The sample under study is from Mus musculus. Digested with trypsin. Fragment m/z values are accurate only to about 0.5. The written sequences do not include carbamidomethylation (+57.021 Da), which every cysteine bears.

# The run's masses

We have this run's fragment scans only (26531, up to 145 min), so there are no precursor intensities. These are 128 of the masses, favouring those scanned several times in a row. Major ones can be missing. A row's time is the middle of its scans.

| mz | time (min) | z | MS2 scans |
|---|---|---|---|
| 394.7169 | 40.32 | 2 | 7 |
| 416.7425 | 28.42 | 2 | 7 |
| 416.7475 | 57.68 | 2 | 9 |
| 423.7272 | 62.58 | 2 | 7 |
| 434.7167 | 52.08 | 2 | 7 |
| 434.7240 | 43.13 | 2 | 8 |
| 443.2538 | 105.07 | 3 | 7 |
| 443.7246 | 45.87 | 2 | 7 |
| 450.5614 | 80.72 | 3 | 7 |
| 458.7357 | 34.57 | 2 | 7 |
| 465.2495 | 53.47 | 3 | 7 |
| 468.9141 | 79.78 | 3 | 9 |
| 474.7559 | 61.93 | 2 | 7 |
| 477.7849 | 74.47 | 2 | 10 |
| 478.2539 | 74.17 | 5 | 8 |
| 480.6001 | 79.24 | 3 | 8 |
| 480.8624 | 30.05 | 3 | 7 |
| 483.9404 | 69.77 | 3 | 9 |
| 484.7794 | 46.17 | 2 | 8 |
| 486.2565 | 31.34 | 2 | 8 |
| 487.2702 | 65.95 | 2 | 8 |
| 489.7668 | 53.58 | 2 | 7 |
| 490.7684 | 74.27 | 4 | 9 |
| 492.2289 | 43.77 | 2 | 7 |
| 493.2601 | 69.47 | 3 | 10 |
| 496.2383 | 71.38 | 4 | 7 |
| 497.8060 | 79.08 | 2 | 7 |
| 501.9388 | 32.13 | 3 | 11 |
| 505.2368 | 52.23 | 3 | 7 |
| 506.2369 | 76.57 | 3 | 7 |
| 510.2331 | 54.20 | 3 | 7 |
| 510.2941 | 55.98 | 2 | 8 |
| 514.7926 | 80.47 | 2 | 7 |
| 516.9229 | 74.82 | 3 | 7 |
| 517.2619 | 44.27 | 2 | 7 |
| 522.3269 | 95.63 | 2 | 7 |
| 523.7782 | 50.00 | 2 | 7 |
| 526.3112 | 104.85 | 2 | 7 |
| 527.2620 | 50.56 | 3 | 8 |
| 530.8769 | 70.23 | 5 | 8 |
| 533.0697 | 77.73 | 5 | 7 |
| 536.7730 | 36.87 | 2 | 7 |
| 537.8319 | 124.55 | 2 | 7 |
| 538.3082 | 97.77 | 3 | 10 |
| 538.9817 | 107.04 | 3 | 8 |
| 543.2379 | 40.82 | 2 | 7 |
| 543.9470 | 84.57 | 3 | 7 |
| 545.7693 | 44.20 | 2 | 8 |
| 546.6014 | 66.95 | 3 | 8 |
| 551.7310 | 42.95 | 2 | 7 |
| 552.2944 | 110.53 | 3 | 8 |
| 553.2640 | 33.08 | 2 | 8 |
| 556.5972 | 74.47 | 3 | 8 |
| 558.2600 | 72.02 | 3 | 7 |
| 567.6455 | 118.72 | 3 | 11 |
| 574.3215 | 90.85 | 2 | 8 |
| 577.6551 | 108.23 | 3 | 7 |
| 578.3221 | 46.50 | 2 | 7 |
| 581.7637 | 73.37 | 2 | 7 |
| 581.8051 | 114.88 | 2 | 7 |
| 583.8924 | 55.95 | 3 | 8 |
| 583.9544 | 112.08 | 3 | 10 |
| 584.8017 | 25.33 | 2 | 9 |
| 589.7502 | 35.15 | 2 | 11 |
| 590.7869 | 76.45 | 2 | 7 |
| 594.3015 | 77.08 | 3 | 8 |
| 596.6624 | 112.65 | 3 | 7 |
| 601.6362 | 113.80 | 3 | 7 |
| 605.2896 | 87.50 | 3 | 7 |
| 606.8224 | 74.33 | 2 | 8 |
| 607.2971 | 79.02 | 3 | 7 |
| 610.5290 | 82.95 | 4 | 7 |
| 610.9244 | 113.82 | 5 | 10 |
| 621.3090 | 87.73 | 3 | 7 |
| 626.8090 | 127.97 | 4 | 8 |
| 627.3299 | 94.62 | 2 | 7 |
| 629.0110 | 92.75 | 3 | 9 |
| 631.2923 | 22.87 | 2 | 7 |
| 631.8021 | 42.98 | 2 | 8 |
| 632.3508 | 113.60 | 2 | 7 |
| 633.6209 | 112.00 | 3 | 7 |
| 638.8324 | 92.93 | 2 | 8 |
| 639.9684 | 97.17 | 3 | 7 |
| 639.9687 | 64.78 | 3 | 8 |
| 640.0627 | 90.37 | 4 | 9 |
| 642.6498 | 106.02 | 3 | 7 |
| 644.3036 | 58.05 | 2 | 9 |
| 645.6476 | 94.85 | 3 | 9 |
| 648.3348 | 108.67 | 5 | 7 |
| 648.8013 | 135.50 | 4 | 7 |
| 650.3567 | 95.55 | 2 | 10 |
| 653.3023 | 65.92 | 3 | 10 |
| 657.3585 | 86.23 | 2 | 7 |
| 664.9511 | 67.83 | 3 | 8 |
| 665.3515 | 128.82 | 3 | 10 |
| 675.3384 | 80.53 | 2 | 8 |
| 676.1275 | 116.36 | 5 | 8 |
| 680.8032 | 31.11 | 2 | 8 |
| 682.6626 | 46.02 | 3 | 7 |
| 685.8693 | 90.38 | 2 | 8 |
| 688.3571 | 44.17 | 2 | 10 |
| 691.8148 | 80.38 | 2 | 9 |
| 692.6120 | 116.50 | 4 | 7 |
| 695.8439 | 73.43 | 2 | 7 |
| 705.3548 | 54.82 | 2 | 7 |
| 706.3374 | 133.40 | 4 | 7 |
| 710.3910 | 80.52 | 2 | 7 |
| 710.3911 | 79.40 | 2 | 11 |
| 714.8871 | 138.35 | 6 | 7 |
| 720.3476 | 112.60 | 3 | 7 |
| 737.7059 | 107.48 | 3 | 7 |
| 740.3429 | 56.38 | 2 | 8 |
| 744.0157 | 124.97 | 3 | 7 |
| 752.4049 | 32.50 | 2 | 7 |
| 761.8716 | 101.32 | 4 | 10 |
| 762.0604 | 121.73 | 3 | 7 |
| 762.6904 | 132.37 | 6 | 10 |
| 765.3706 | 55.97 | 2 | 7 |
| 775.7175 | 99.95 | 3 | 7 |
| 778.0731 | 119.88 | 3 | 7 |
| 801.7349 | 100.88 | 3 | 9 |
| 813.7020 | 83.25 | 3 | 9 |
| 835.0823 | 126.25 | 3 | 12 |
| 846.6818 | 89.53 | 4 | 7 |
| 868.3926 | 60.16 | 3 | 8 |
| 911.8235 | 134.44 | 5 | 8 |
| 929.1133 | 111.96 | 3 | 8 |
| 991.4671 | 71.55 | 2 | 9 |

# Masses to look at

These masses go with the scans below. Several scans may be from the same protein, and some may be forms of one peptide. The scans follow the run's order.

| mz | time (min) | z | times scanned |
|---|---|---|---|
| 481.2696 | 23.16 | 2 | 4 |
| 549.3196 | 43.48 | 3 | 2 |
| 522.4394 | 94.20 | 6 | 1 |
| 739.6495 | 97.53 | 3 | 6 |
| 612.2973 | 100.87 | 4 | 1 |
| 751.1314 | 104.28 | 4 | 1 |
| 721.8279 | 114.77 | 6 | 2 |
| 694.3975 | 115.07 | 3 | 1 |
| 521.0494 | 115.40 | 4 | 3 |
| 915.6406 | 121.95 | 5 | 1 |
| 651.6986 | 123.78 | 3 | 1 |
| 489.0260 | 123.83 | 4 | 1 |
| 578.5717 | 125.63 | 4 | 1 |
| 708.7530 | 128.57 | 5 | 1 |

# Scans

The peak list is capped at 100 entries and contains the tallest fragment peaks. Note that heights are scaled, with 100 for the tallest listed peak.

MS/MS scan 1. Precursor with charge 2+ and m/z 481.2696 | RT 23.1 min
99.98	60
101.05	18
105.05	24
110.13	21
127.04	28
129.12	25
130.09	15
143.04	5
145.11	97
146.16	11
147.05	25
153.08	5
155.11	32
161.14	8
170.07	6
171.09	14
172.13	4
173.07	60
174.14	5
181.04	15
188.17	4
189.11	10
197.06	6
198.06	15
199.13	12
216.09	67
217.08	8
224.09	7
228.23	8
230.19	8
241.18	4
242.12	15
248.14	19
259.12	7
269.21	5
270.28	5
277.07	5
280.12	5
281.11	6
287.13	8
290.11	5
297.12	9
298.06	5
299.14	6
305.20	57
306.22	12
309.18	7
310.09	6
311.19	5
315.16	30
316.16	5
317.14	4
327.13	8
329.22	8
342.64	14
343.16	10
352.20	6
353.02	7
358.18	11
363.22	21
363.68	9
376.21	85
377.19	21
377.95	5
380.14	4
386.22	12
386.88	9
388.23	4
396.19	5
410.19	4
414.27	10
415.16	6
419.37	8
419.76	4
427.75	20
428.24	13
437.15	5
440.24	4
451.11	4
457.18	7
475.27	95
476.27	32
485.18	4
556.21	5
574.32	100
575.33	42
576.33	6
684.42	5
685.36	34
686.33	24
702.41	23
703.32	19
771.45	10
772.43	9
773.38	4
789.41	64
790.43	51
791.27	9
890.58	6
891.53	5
Proposed sequence: ATSQVVAGTK, probability 99%
Protein: Kininogen-1 (Kng1, O08677)
Ion assignments: 129.12 = y1-H2O, 145.11 = a2, 147.05 = y1, 155.11 = b2-H2O, 173.07 = b2, 230.19 = y2-H2O, 242.12 = b3-H2O, 248.14 = y2, 287.13 = y3-H2O, 305.20 = y3, 358.18 = y4-H2O, 376.21 = y4, 377.19 = y4 iso1, 388.23 = b4, 457.18 = y5-H2O, 475.27 = y5, 476.27 = y5 iso1, 574.32 = y6, 575.33 = y6 iso1, 684.42 = y7-H2O, 702.41 = y7, 771.45 = y8-H2O, 789.41 = y8

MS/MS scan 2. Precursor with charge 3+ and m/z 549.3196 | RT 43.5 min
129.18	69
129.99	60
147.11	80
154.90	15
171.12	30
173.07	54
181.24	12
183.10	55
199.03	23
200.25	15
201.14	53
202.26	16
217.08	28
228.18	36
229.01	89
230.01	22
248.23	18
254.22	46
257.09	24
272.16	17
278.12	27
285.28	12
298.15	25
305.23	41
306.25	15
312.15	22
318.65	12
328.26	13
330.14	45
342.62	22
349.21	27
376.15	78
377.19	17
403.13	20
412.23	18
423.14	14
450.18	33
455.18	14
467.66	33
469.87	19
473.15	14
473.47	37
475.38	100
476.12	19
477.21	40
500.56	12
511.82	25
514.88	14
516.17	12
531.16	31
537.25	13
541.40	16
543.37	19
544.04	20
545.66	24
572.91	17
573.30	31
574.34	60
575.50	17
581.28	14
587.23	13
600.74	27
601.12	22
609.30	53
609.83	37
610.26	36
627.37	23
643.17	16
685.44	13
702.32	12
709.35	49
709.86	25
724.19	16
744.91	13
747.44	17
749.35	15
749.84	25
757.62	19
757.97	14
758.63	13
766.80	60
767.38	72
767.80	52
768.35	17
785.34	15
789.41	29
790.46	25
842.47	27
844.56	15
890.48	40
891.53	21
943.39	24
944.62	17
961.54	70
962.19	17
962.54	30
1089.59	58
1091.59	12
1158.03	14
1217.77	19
Against scan 1, the neutral mass is about 684.41 Da heavier. Shared peaks include that scan's y1, y2, y3, y4, y5, y6, y7 and y8.
Proposed sequence: IDTVKKATSQVVAGTK, probability 99%
Protein: Kininogen-1 (Kng1, O08677)
Ion assignments: 129.18 = y1-H2O, 147.11 = y1, 201.14 = a2, 229.01 = b2, 248.23 = y2, 305.23 = y3, 312.15 = b3-H2O, 330.14 = b3, 376.15 = y4, 377.19 = y4 iso1, 475.38 = y5, 543.37 = prec-H2O+++, 574.34 = y6, 575.50 = y6 iso1, 609.30 = y12++, 685.44 = b6, 702.32 = y7, 709.35 = y14++, 767.38 = y15++, 789.41 = y8, 890.48 = y9, 891.53 = y9 iso1, 961.54 = y10, 1089.59 = y11, 1217.77 = y12

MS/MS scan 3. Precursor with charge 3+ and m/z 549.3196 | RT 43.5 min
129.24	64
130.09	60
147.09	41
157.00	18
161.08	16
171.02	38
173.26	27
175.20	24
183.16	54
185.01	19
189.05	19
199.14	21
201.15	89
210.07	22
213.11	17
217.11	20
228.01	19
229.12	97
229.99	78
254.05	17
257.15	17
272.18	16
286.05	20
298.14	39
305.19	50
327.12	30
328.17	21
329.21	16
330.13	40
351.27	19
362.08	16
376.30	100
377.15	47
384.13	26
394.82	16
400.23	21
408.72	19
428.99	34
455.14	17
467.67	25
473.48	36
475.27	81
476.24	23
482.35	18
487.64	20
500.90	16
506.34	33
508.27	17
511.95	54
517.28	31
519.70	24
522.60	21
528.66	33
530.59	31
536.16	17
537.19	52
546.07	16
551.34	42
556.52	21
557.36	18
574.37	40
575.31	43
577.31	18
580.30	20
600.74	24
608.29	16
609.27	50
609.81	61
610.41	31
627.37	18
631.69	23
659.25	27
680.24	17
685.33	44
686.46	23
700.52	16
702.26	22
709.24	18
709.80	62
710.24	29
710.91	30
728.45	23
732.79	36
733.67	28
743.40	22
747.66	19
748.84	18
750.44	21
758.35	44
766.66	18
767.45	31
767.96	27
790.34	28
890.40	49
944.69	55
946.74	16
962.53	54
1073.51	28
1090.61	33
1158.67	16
The same precursor as scan 2 and at about the same time. The peaks in common include scan 2's y1, y3, y4, y5, y6, y7, y9 and y14++.
Proposed sequence: IDTVKKATSQVVAGTK, probability 99%
Protein: Kininogen-1 (Kng1, O08677)
Ion assignments: 147.09 = y1, 201.15 = a2, 229.12 = b2, 305.19 = y3, 330.13 = b3, 376.30 = y4, 475.27 = y5, 476.24 = y5 iso1, 511.95 = y15+++, 537.19 = b10++, 574.37 = y6, 577.31 = b11-H2O++, 609.81 = y12++, 685.33 = b6, 686.46 = b6 iso1, 702.26 = y7, 709.80 = y14++, 728.45 = a7, 750.44 = b15++, 890.40 = y9

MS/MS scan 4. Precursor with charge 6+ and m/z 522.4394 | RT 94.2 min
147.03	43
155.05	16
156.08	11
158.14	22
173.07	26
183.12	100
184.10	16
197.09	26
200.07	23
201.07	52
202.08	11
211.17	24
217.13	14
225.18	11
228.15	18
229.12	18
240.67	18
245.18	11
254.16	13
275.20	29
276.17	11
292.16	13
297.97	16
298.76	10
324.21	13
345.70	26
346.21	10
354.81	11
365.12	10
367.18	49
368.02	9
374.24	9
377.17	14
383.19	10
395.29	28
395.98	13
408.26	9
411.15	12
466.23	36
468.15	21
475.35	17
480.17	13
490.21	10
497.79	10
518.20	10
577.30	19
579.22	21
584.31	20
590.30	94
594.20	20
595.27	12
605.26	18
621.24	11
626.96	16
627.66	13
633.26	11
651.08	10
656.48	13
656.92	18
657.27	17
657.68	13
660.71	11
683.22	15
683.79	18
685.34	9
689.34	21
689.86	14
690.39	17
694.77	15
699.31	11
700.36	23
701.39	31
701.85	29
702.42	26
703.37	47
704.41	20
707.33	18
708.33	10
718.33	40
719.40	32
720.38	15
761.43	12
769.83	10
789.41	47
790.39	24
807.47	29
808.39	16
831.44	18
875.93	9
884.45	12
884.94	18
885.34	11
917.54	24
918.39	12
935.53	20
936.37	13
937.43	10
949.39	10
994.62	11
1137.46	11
Proposed sequence: EVLGHSIAQLNAENDHPFYYKIDTVKK, probability 99%
Protein: Kininogen-1 (Kng1, O08677)
Ion assignments: 147.03 = y1, 201.07 = a2, 229.12 = b2, 275.20 = y2, 374.24 = y3, 475.35 = y4, 518.20 = b5-H2O, 590.30 = y5, 605.26 = b6-H2O, 685.34 = y6-H2O, 701.39 = y11++, 703.37 = y6, 704.41 = y6 iso1, 718.33 = b7-H2O, 789.41 = b8-H2O, 790.39 = b8-H2O iso1, 807.47 = b8, 808.39 = b8 iso1, 831.44 = y7, 884.45 = y14++, 935.53 = b9, 936.37 = b9 iso1, 994.62 = y8

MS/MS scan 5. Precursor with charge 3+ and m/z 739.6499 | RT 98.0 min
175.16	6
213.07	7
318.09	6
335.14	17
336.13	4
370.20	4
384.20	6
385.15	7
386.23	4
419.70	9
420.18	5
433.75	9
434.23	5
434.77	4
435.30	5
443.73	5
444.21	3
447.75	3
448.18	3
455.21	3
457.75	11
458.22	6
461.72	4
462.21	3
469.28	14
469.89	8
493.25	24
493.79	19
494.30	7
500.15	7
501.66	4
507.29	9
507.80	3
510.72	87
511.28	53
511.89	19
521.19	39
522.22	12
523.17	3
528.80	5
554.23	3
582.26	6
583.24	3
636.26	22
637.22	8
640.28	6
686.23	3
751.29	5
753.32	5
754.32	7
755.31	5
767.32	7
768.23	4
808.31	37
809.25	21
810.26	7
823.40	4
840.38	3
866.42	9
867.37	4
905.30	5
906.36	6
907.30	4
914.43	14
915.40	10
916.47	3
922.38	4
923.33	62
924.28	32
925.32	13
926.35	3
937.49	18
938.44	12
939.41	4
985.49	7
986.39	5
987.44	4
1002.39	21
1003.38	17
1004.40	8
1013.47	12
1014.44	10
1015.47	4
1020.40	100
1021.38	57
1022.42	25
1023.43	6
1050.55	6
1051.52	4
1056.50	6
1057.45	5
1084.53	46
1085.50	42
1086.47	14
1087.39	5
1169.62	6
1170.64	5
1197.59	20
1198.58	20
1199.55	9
Proposed sequence: FPSLHGDCVALPN(deam)GDDGECR, probability 90%
Protein: Kininogen-1 (Kng1, O08677)
Ion assignments: 175.16 = y1, 335.14 = y2, 457.75 = b8++, 507.29 = b9++, 510.72 = y9++, 521.19 = y4, 522.22 = y4 iso1, 582.26 = b5, 583.24 = b5 iso1, 636.26 = y5, 637.22 = y5 iso1, 751.29 = y6, 754.32 = b7, 808.31 = y7, 809.25 = y7 iso1, 905.30 = y8-H2O, 914.43 = b8, 915.40 = b8 iso1, 923.33 = y8, 924.28 = y8 iso1, 1002.39 = y9-H2O, 1013.47 = b9, 1014.44 = b9 iso1, 1020.40 = y9, 1021.38 = y9 iso1, 1084.53 = b10, 1197.59 = b11

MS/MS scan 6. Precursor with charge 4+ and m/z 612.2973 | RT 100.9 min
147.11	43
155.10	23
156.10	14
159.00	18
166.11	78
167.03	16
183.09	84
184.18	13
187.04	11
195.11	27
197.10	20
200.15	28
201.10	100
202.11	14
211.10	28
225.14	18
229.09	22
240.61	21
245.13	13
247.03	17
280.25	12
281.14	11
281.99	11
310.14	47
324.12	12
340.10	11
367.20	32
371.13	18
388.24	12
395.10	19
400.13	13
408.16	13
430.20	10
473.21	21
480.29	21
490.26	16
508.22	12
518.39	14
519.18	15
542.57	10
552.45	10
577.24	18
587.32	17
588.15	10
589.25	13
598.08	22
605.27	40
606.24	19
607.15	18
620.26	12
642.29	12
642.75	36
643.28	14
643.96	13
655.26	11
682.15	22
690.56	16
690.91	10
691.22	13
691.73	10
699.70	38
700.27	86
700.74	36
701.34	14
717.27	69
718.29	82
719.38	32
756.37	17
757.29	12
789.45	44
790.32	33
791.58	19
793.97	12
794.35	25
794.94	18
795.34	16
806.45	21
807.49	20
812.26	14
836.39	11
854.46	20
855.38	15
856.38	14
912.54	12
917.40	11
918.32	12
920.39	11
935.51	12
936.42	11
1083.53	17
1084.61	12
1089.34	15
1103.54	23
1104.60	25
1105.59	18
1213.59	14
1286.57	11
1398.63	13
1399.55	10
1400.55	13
Against scan 4, the neutral mass is about 683.43 Da lighter. The peaks in common include that scan's b2, b9 and y1.
Proposed sequence: EVLGHSIAQLNAEN(deam)DHPFYYK, probability 90%
Protein: Kininogen-1 (Kng1, O08677)
Ion assignments: 147.11 = y1, 201.10 = a2, 211.10 = b2-H2O, 229.09 = b2, 310.14 = y2, 324.12 = b3-H2O, 473.21 = y3, 605.27 = b6-H2O, 606.24 = b6-H2O iso1, 620.26 = y4, 642.75 = y10++, 682.15 = b13++, 700.27 = y11++, 717.27 = y5, 718.29 = b7-H2O, 719.38 = b7-H2O iso1, 756.37 = y12++, 789.45 = b8-H2O, 836.39 = y6-H2O, 854.46 = y6, 912.54 = y15++, 917.40 = b9-H2O, 935.51 = b9, 1213.59 = y9, 1398.63 = y11, 1399.55 = y11 iso1

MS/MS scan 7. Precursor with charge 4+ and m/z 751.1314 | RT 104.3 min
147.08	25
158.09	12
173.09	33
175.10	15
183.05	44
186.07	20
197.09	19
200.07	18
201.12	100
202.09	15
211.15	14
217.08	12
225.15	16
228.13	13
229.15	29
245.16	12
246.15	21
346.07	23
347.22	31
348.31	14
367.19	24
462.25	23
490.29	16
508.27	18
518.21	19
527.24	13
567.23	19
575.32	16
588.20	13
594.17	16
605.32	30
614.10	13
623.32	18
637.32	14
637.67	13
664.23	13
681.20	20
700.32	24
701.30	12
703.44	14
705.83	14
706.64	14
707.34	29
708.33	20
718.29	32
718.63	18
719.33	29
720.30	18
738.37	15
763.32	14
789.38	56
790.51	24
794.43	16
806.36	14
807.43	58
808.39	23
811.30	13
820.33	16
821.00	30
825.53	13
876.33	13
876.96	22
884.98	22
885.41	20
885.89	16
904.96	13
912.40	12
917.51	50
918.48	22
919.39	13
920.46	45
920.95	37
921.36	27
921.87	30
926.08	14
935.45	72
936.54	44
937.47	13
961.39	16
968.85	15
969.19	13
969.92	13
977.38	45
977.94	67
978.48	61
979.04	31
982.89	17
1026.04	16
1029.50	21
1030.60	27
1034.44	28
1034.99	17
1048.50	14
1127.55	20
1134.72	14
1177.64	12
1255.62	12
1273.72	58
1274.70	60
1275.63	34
Compared with scan 4, this peptide measures about 128.10 Da lighter. Shared peaks include that scan's b2, b8, b9 and y1. Shifted by that mass: scan 4's y3 to 246.15 (y2 here), y4 to 347.22 (y3 here), y5 to 462.25 (y4 here), y6 to 575.32 (y5 here), y7 to 703.44 (y6 here).
Proposed sequence: EVLGHSIAQLNAENDHPFYYKIDTVK, probability 99%
Protein: Kininogen-1 (Kng1, O08677)
Ion assignments: 147.08 = y1, 201.12 = a2, 228.13 = y2-H2O, 229.15 = b2, 246.15 = y2, 347.22 = y3, 462.25 = y4, 508.27 = a5, 575.32 = y5, 605.32 = b6-H2O, 623.32 = b6, 637.32 = y10++, 703.44 = y6, 705.83 = y11++, 789.38 = b8-H2O, 790.51 = b8-H2O iso1, 807.43 = b8, 808.39 = b8 iso1, 820.33 = y13++, 884.98 = y14++, 917.51 = b9-H2O, 920.46 = y15++, 935.45 = b9, 936.54 = b9 iso1, 977.38 = y16++, 1029.50 = y8, 1030.60 = b10-H2O, 1048.50 = b10, 1255.62 = y10-H2O, 1273.72 = y10

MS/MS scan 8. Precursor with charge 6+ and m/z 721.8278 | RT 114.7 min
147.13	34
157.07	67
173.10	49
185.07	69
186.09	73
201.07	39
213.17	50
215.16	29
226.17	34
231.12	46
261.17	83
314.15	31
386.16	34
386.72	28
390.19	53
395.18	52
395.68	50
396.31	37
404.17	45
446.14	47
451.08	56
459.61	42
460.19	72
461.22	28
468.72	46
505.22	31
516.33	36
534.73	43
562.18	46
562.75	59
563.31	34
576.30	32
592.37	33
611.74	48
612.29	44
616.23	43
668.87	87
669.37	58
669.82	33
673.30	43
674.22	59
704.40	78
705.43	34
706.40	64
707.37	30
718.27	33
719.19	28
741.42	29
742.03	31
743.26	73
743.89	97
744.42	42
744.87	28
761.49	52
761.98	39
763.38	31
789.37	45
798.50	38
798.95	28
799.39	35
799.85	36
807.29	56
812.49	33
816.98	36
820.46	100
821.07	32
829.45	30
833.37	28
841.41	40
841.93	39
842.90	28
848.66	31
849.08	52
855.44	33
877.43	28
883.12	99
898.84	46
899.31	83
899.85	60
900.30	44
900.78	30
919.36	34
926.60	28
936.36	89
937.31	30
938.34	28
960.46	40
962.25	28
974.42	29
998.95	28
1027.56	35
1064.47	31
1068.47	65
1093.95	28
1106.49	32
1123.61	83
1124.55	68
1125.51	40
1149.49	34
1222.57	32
Proposed sequence: CSKESNTELAEDCEIKHLGQSLDCNANVYMRPWENK, probability 99%
Protein: Kininogen-1 (Kng1, O08677)
Ion assignments: 147.13 = y1, 261.17 = y2, 390.19 = y3, 468.72 = b8++, 505.22 = b4, 576.30 = y4, 673.30 = y5, 807.29 = b7, 829.45 = y6, 936.36 = b8, 937.31 = b8 iso1, 960.46 = y7, 998.95 = y16++, 1123.61 = y8, 1124.55 = y8 iso1, 1222.57 = y9

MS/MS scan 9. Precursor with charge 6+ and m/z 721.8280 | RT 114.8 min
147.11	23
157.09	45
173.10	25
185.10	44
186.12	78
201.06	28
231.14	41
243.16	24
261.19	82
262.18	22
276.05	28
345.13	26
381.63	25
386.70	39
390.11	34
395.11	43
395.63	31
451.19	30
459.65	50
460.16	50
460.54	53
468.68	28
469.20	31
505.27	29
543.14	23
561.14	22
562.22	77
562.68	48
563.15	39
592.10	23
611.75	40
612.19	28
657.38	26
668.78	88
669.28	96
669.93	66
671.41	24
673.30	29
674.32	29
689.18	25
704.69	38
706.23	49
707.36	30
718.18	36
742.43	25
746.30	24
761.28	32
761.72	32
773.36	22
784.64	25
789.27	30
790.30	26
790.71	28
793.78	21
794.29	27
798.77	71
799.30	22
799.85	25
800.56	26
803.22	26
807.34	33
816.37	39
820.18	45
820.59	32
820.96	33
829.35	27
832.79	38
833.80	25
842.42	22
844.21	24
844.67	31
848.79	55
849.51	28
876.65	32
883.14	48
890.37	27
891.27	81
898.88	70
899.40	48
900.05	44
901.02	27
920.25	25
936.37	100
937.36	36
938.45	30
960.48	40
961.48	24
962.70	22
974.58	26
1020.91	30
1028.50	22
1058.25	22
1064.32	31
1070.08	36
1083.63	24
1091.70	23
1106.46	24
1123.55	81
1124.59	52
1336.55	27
The same precursor as scan 8 and at about the same time. Shared peaks include that scan's b8++, y1, y2, y3, y5, y6, y7 and y8.
Proposed sequence: CSKESNTELAEDCEIKHLGQSLDCNANVYMRPWENK, probability 99%
Protein: Kininogen-1 (Kng1, O08677)
Ion assignments: 147.11 = y1, 243.16 = y2-H2O, 261.19 = y2, 390.11 = y3, 468.68 = b8++, 505.27 = b4, 592.10 = b5, 673.30 = y5, 689.18 = b6-NH3, 706.23 = b6, 789.27 = b7-H2O, 807.34 = b7, 829.35 = y6, 844.21 = b22+++, 936.37 = b8, 937.36 = b8 iso1, 960.48 = y7, 961.48 = y7 iso1, 1091.70 = y18++, 1106.46 = y8-NH3, 1123.55 = y8, 1124.59 = y8 iso1, 1336.55 = y10 or a12

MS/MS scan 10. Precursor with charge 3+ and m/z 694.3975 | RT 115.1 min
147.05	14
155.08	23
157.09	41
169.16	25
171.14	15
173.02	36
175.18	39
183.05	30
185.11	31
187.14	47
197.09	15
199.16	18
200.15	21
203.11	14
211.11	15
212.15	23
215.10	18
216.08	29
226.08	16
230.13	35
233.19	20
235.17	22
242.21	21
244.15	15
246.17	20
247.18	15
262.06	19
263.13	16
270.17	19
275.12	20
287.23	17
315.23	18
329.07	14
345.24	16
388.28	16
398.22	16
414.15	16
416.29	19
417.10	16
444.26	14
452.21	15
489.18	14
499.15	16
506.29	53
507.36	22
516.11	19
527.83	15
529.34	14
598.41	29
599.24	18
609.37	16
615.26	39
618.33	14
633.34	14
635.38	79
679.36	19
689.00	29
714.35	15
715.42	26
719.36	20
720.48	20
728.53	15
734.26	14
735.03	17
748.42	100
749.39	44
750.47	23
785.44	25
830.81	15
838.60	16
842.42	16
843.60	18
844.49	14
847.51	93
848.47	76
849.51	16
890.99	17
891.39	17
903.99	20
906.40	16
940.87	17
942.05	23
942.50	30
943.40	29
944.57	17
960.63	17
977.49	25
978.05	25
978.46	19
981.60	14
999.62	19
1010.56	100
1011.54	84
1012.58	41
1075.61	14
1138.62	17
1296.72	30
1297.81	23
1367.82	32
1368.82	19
Proposed sequence: KATSQVVAGTKYVIEFIAR, probability 99%
Protein: Kininogen-1 (Kng1, O08677)
Ion assignments: 157.09 = y1-H2O, 175.18 = y1, 200.15 = b2, 246.17 = y2, 388.28 = b4, 506.29 = y4, 507.36 = y4 iso1, 615.26 = b6, 618.33 = y5-NH3 or b12++, 635.38 = y5, 714.35 = b7, 734.26 = y13++, 748.42 = y6, 749.39 = y6 iso1, 785.44 = b8, 842.42 = b9, 847.51 = y7, 890.99 = y16++, 977.49 = y18++, 1010.56 = y8, 1138.62 = y9, 1296.72 = y11, 1297.81 = y11 iso1, 1367.82 = y12, 1368.82 = y12 iso1

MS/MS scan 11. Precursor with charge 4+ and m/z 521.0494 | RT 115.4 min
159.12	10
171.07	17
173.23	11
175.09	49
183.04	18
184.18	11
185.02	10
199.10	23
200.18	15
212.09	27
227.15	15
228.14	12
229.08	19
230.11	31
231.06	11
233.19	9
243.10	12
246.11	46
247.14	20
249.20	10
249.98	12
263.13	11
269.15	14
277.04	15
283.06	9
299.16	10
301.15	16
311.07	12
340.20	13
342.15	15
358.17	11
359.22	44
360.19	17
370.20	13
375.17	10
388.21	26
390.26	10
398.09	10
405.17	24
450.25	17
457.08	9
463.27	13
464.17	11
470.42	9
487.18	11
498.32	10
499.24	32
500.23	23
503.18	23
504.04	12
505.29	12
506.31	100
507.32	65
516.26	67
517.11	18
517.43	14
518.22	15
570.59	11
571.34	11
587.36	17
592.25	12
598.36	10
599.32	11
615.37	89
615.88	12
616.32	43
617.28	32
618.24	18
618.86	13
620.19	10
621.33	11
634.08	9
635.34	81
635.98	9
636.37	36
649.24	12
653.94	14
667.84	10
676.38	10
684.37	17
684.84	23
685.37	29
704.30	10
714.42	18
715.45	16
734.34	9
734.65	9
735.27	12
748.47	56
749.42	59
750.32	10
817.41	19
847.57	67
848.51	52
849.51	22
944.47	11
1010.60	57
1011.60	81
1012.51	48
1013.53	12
Same neutral mass as scan 10, in a different charge state and at about the same time. The peaks in common include that scan's b6, b7, y1, y2, y4, y5, y6 and y8.
Proposed sequence: KATSQVVAGTKYVIEFIAR, probability 99%
Protein: Kininogen-1 (Kng1, O08677)
Ion assignments: 175.09 = y1, 229.08 = y2-NH3, 246.11 = y2, 301.15 = b3, 359.22 = y3, 370.20 = b4-H2O, 388.21 = b4, 499.24 = b5-NH3, 506.31 = y4, 516.26 = b5, 517.11 = b5 iso1, 598.36 = b6-NH3, 615.37 = b6, 635.34 = y5, 684.37 = y12++, 714.42 = b7, 748.47 = y6, 847.57 = y7 or y15++, 1010.60 = y8

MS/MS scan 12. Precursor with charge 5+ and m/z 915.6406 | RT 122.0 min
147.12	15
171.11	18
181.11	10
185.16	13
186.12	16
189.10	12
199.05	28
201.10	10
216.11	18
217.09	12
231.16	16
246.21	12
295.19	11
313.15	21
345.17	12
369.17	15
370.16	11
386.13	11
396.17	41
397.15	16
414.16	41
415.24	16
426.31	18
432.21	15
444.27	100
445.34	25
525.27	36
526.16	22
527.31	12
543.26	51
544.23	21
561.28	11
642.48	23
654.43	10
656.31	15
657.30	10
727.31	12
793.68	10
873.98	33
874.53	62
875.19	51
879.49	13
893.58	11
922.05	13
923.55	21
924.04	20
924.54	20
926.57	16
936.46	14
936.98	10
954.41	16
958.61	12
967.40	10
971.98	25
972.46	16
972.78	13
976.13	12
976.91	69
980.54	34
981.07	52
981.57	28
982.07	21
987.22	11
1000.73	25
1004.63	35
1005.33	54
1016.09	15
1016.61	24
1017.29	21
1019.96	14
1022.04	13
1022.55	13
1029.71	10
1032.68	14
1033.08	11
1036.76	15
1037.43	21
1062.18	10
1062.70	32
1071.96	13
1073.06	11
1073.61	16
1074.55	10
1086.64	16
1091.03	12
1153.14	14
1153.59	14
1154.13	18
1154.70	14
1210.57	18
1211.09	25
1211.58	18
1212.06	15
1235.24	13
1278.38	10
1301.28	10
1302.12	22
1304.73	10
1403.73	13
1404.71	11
Proposed sequence: ESNTELAEDCEIKHLGQSLDCNANVYMRPWENKVVPTVK, probability 99%
Protein: Kininogen-1 (Kng1, O08677)
Ion assignments: 147.12 = y1, 189.10 = a2, 199.05 = b2-H2O, 246.21 = y2, 313.15 = b3-H2O, 414.16 = b4-H2O, 426.31 = y4-H2O, 432.21 = b4, 444.27 = y4, 445.34 = y4 iso1, 543.26 = y5, 544.23 = y5 iso1, 561.28 = b5, 642.48 = y6, 656.31 = b6-H2O, 727.31 = b7-H2O or y12++, 874.53 = b8 or y22+++, 980.54 = y16++, 1153.14 = y19++, 1210.57 = y20++, 1278.38 = b11

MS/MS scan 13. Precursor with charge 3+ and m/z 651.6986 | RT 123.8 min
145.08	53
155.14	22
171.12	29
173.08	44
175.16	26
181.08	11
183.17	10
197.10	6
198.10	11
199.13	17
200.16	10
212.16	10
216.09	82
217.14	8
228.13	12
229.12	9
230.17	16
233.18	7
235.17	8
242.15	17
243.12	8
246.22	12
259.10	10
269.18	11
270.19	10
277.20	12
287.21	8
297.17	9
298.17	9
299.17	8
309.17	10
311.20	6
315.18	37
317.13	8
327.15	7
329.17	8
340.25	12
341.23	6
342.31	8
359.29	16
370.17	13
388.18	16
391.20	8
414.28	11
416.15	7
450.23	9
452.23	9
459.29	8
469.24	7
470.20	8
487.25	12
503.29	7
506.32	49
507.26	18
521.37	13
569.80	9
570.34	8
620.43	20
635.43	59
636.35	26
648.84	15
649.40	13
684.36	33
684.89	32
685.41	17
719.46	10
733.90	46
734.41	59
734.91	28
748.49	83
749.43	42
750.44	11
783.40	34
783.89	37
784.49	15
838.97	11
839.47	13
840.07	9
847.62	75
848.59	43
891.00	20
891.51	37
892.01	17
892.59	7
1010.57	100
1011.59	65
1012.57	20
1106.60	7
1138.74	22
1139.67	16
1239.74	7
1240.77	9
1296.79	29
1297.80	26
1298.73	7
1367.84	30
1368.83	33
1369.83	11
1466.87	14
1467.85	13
Against scan 11, the neutral mass is about 128.09 Da lighter. Shared peaks include scan 11's y1, y2, y3, y4, y5, y6, y8 and y12++. Shifted by that mass: scan 11's b3 to 173.08 (b2 here), b5 to 388.18 (b4 here), b6 to 487.25 (b5 here).
Proposed sequence: ATSQVVAGTKYVIEFIAR, probability 99%
Protein: Kininogen-1 (Kng1, O08677)
Ion assignments: 145.08 = a2, 155.14 = b2-H2O, 173.08 = b2, 175.16 = y1, 242.15 = b3-H2O, 246.22 = y2, 342.31 = y3-NH3, 359.29 = y3, 370.17 = b4-H2O, 388.18 = b4, 414.28 = y10+++, 459.29 = a5, 469.24 = b5-H2O, 470.20 = b5-NH3, 487.25 = b5, 506.32 = y4, 507.26 = y4 iso1, 569.80 = y9++, 620.43 = y10++, 635.43 = y5, 636.35 = y5 iso1, 648.84 = y11++, 684.36 = y12++, 734.41 = y13++, 748.49 = y6, 749.43 = y6 iso1, 783.89 = y14++, 847.62 = y7 or y15++, 891.00 = y16++, 1010.57 = y8, 1011.59 = y8 iso1, 1106.60 = b11, 1138.74 = y9, 1139.67 = y9 iso1, 1239.74 = y10, 1296.79 = y11, 1297.80 = y11 iso1, 1367.84 = y12, 1466.87 = y13, 1467.85 = y13 iso1

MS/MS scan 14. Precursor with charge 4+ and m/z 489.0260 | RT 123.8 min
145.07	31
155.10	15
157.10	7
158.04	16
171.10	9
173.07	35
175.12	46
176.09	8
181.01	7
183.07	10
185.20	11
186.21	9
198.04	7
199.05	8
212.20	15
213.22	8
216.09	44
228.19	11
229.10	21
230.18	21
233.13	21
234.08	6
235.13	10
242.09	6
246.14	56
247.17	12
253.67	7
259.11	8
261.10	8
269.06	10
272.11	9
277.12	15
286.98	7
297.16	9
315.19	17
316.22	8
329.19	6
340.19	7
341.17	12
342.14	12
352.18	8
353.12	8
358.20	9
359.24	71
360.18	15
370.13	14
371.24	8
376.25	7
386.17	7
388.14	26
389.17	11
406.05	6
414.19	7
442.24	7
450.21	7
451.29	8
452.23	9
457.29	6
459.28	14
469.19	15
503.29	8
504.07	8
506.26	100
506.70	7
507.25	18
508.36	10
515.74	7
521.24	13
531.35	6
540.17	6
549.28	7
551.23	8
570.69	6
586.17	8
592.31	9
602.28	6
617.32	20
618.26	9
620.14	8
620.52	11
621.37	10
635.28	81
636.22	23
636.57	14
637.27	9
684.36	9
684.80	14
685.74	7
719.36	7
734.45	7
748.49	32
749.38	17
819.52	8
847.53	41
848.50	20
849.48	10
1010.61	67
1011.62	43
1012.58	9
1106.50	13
The same neutral mass as scan 13, in a different charge state and at about the same time. Recurring here: that scan's y2, y3, y4, y5, y6, y8, y10++ and y12++.
Proposed sequence: ATSQVVAGTKYVIEFIAR, probability 99%
Protein: Kininogen-1 (Kng1, O08677)
Ion assignments: 145.07 = a2, 155.10 = b2-H2O, 157.10 = y1-H2O, 158.04 = y1-NH3, 173.07 = b2, 175.12 = y1, 228.19 = y2-H2O, 229.10 = y2-NH3, 242.09 = b3-H2O, 246.14 = y2, 253.67 = y4++, 341.17 = y3-H2O, 359.24 = y3, 360.18 = y3 iso1, 370.13 = b4-H2O, 388.14 = b4, 459.28 = a5, 469.19 = b5-H2O, 506.26 = y4, 617.32 = y5-H2O, 618.26 = y5-H2O iso1, 620.52 = y10++, 635.28 = y5, 636.22 = y5 iso1, 684.36 = y12++, 748.49 = y6, 749.38 = y6 iso1, 847.53 = y7, 848.50 = y7 iso1, 1010.61 = y8, 1011.62 = y8 iso1, 1106.50 = b11

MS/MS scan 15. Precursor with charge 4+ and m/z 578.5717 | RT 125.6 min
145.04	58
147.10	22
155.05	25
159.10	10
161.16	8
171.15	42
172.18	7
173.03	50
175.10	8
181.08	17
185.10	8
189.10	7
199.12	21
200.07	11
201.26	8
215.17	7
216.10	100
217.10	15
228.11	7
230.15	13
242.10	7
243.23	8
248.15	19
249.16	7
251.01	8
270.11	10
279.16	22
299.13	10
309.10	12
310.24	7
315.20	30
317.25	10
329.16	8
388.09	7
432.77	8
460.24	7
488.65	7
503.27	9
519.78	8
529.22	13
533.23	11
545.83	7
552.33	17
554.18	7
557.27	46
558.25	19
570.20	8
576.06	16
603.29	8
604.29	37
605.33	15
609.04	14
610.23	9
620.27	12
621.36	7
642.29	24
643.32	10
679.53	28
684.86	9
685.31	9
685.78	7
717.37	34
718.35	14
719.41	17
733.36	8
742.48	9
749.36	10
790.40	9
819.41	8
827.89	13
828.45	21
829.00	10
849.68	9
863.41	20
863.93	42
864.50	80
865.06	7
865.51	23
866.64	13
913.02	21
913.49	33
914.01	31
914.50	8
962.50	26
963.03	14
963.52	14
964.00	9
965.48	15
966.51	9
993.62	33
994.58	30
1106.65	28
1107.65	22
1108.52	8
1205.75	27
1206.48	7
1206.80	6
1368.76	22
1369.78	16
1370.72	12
Compared with scan 14, the neutral mass is about 358.18 Da heavier. Shared peaks include that scan's b2 and b4. Shifted by that mass, divided by the ion's charge: scan 14's y1 to 533.23 (y4 here), y2 to 604.29 (y5 here), y3 to 717.37 (y6 here), y4 to 864.50 (y7 here), y4++ to 432.77 (y7++ here).
Proposed sequence: ATSQVVAGTKYVIEFIARETK, probability 99%
Protein: Kininogen-1 (Kng1, O08677)
Ion assignments: 145.04 = a2, 147.10 = y1, 155.05 = b2-H2O, 173.03 = b2, 189.10 = y3++, 230.15 = y2-H2O, 242.10 = b3-H2O, 248.15 = y2, 388.09 = b4, 432.77 = y7++, 533.23 = y4, 604.29 = y5, 605.33 = y5 iso1, 642.29 = y17+++, 684.86 = y11++ or y18+++, 717.37 = y6, 718.35 = y6 iso1, 749.36 = y12++, 828.45 = y14++, 863.93 = y15++, 864.50 = y7, 913.49 = y16++, 962.50 = y17++, 993.62 = y8, 1106.65 = y9 or b11, 1205.75 = y10 or b12, 1368.76 = y11, 1369.78 = y11 iso1

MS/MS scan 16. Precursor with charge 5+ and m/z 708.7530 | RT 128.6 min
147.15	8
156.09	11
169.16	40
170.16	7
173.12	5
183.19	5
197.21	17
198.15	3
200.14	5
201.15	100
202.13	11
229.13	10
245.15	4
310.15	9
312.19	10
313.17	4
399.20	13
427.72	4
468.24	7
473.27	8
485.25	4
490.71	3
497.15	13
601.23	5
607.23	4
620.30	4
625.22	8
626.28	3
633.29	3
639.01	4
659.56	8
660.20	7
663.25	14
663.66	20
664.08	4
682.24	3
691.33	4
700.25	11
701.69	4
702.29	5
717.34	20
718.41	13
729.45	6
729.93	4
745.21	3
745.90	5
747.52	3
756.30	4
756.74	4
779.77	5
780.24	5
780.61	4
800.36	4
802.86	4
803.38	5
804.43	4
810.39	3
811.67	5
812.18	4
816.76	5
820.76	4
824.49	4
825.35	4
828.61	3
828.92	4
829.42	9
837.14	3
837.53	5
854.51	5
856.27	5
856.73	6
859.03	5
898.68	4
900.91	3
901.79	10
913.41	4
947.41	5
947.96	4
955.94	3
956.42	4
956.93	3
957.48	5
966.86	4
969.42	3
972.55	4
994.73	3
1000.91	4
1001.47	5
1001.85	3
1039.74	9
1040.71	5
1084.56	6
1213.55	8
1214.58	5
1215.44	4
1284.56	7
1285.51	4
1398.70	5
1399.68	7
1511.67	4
Relative to scan 6, this peptide measures about 1093.57 Da heavier. Shared peaks include scan 6's y1, y2, y3, y4, y5, y6, y9 and y11.
Proposed sequence: DIPVDSPELKEVLGHSIAQLNAEN(deam)DHPFYYK, probability 98%
Protein: Kininogen-1 (Kng1, O08677)
Ion assignments: 147.15 = y1, 201.15 = a2, 229.13 = b2, 310.15 = y2, 473.27 = y3, 485.25 = y7++, 620.30 = y4, 700.25 = y5-NH3 or y11++, 717.34 = y5, 854.51 = y6, 955.94 = y16++, 969.42 = y7, 1084.56 = y8, 1213.55 = y9, 1284.56 = y10, 1285.51 = y10 iso1, 1398.70 = y11, 1511.67 = y12

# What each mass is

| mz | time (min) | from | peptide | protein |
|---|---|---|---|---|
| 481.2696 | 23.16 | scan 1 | ATSQVVAGTK | Kng1 |
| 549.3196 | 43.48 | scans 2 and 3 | IDTVKKATSQVVAGTK | Kng1 |
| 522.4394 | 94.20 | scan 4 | EVLGHSIAQLNAENDHPFYYKIDTVKK | Kng1 |
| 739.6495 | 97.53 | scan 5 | FPSLHGDCVALPN(deam)GDDGECR | Kng1 |
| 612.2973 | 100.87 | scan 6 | EVLGHSIAQLNAEN(deam)DHPFYYK | Kng1 |
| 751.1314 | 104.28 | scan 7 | EVLGHSIAQLNAENDHPFYYKIDTVK | Kng1 |
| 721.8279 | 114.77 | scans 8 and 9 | CSKESNTELAEDCEIKHLGQSLDCNANVYMRPWENK | Kng1 |
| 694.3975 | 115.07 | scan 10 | KATSQVVAGTKYVIEFIAR | Kng1 |
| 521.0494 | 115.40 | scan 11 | KATSQVVAGTKYVIEFIAR | Kng1 |
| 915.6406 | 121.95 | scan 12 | ESNTELAEDCEIKHLGQSLDCNANVYMRPWENKVVPTVK | Kng1 |
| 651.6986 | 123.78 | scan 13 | ATSQVVAGTKYVIEFIAR | Kng1 |
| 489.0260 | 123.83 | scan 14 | ATSQVVAGTKYVIEFIAR | Kng1 |
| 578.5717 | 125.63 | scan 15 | ATSQVVAGTKYVIEFIARETK | Kng1 |
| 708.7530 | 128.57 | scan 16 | DIPVDSPELKEVLGHSIAQLNAEN(deam)DHPFYYK | Kng1 |

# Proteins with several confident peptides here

- Scans 1, 2, 3, 4, 5, 6, 7, 8, 9, 10, 11, 12, 13, 14, 15 and 16: 12 peptides of Kininogen-1 (Kng1, O08677). These scans cover residues 210-229 and 269-368 of its 661 residues.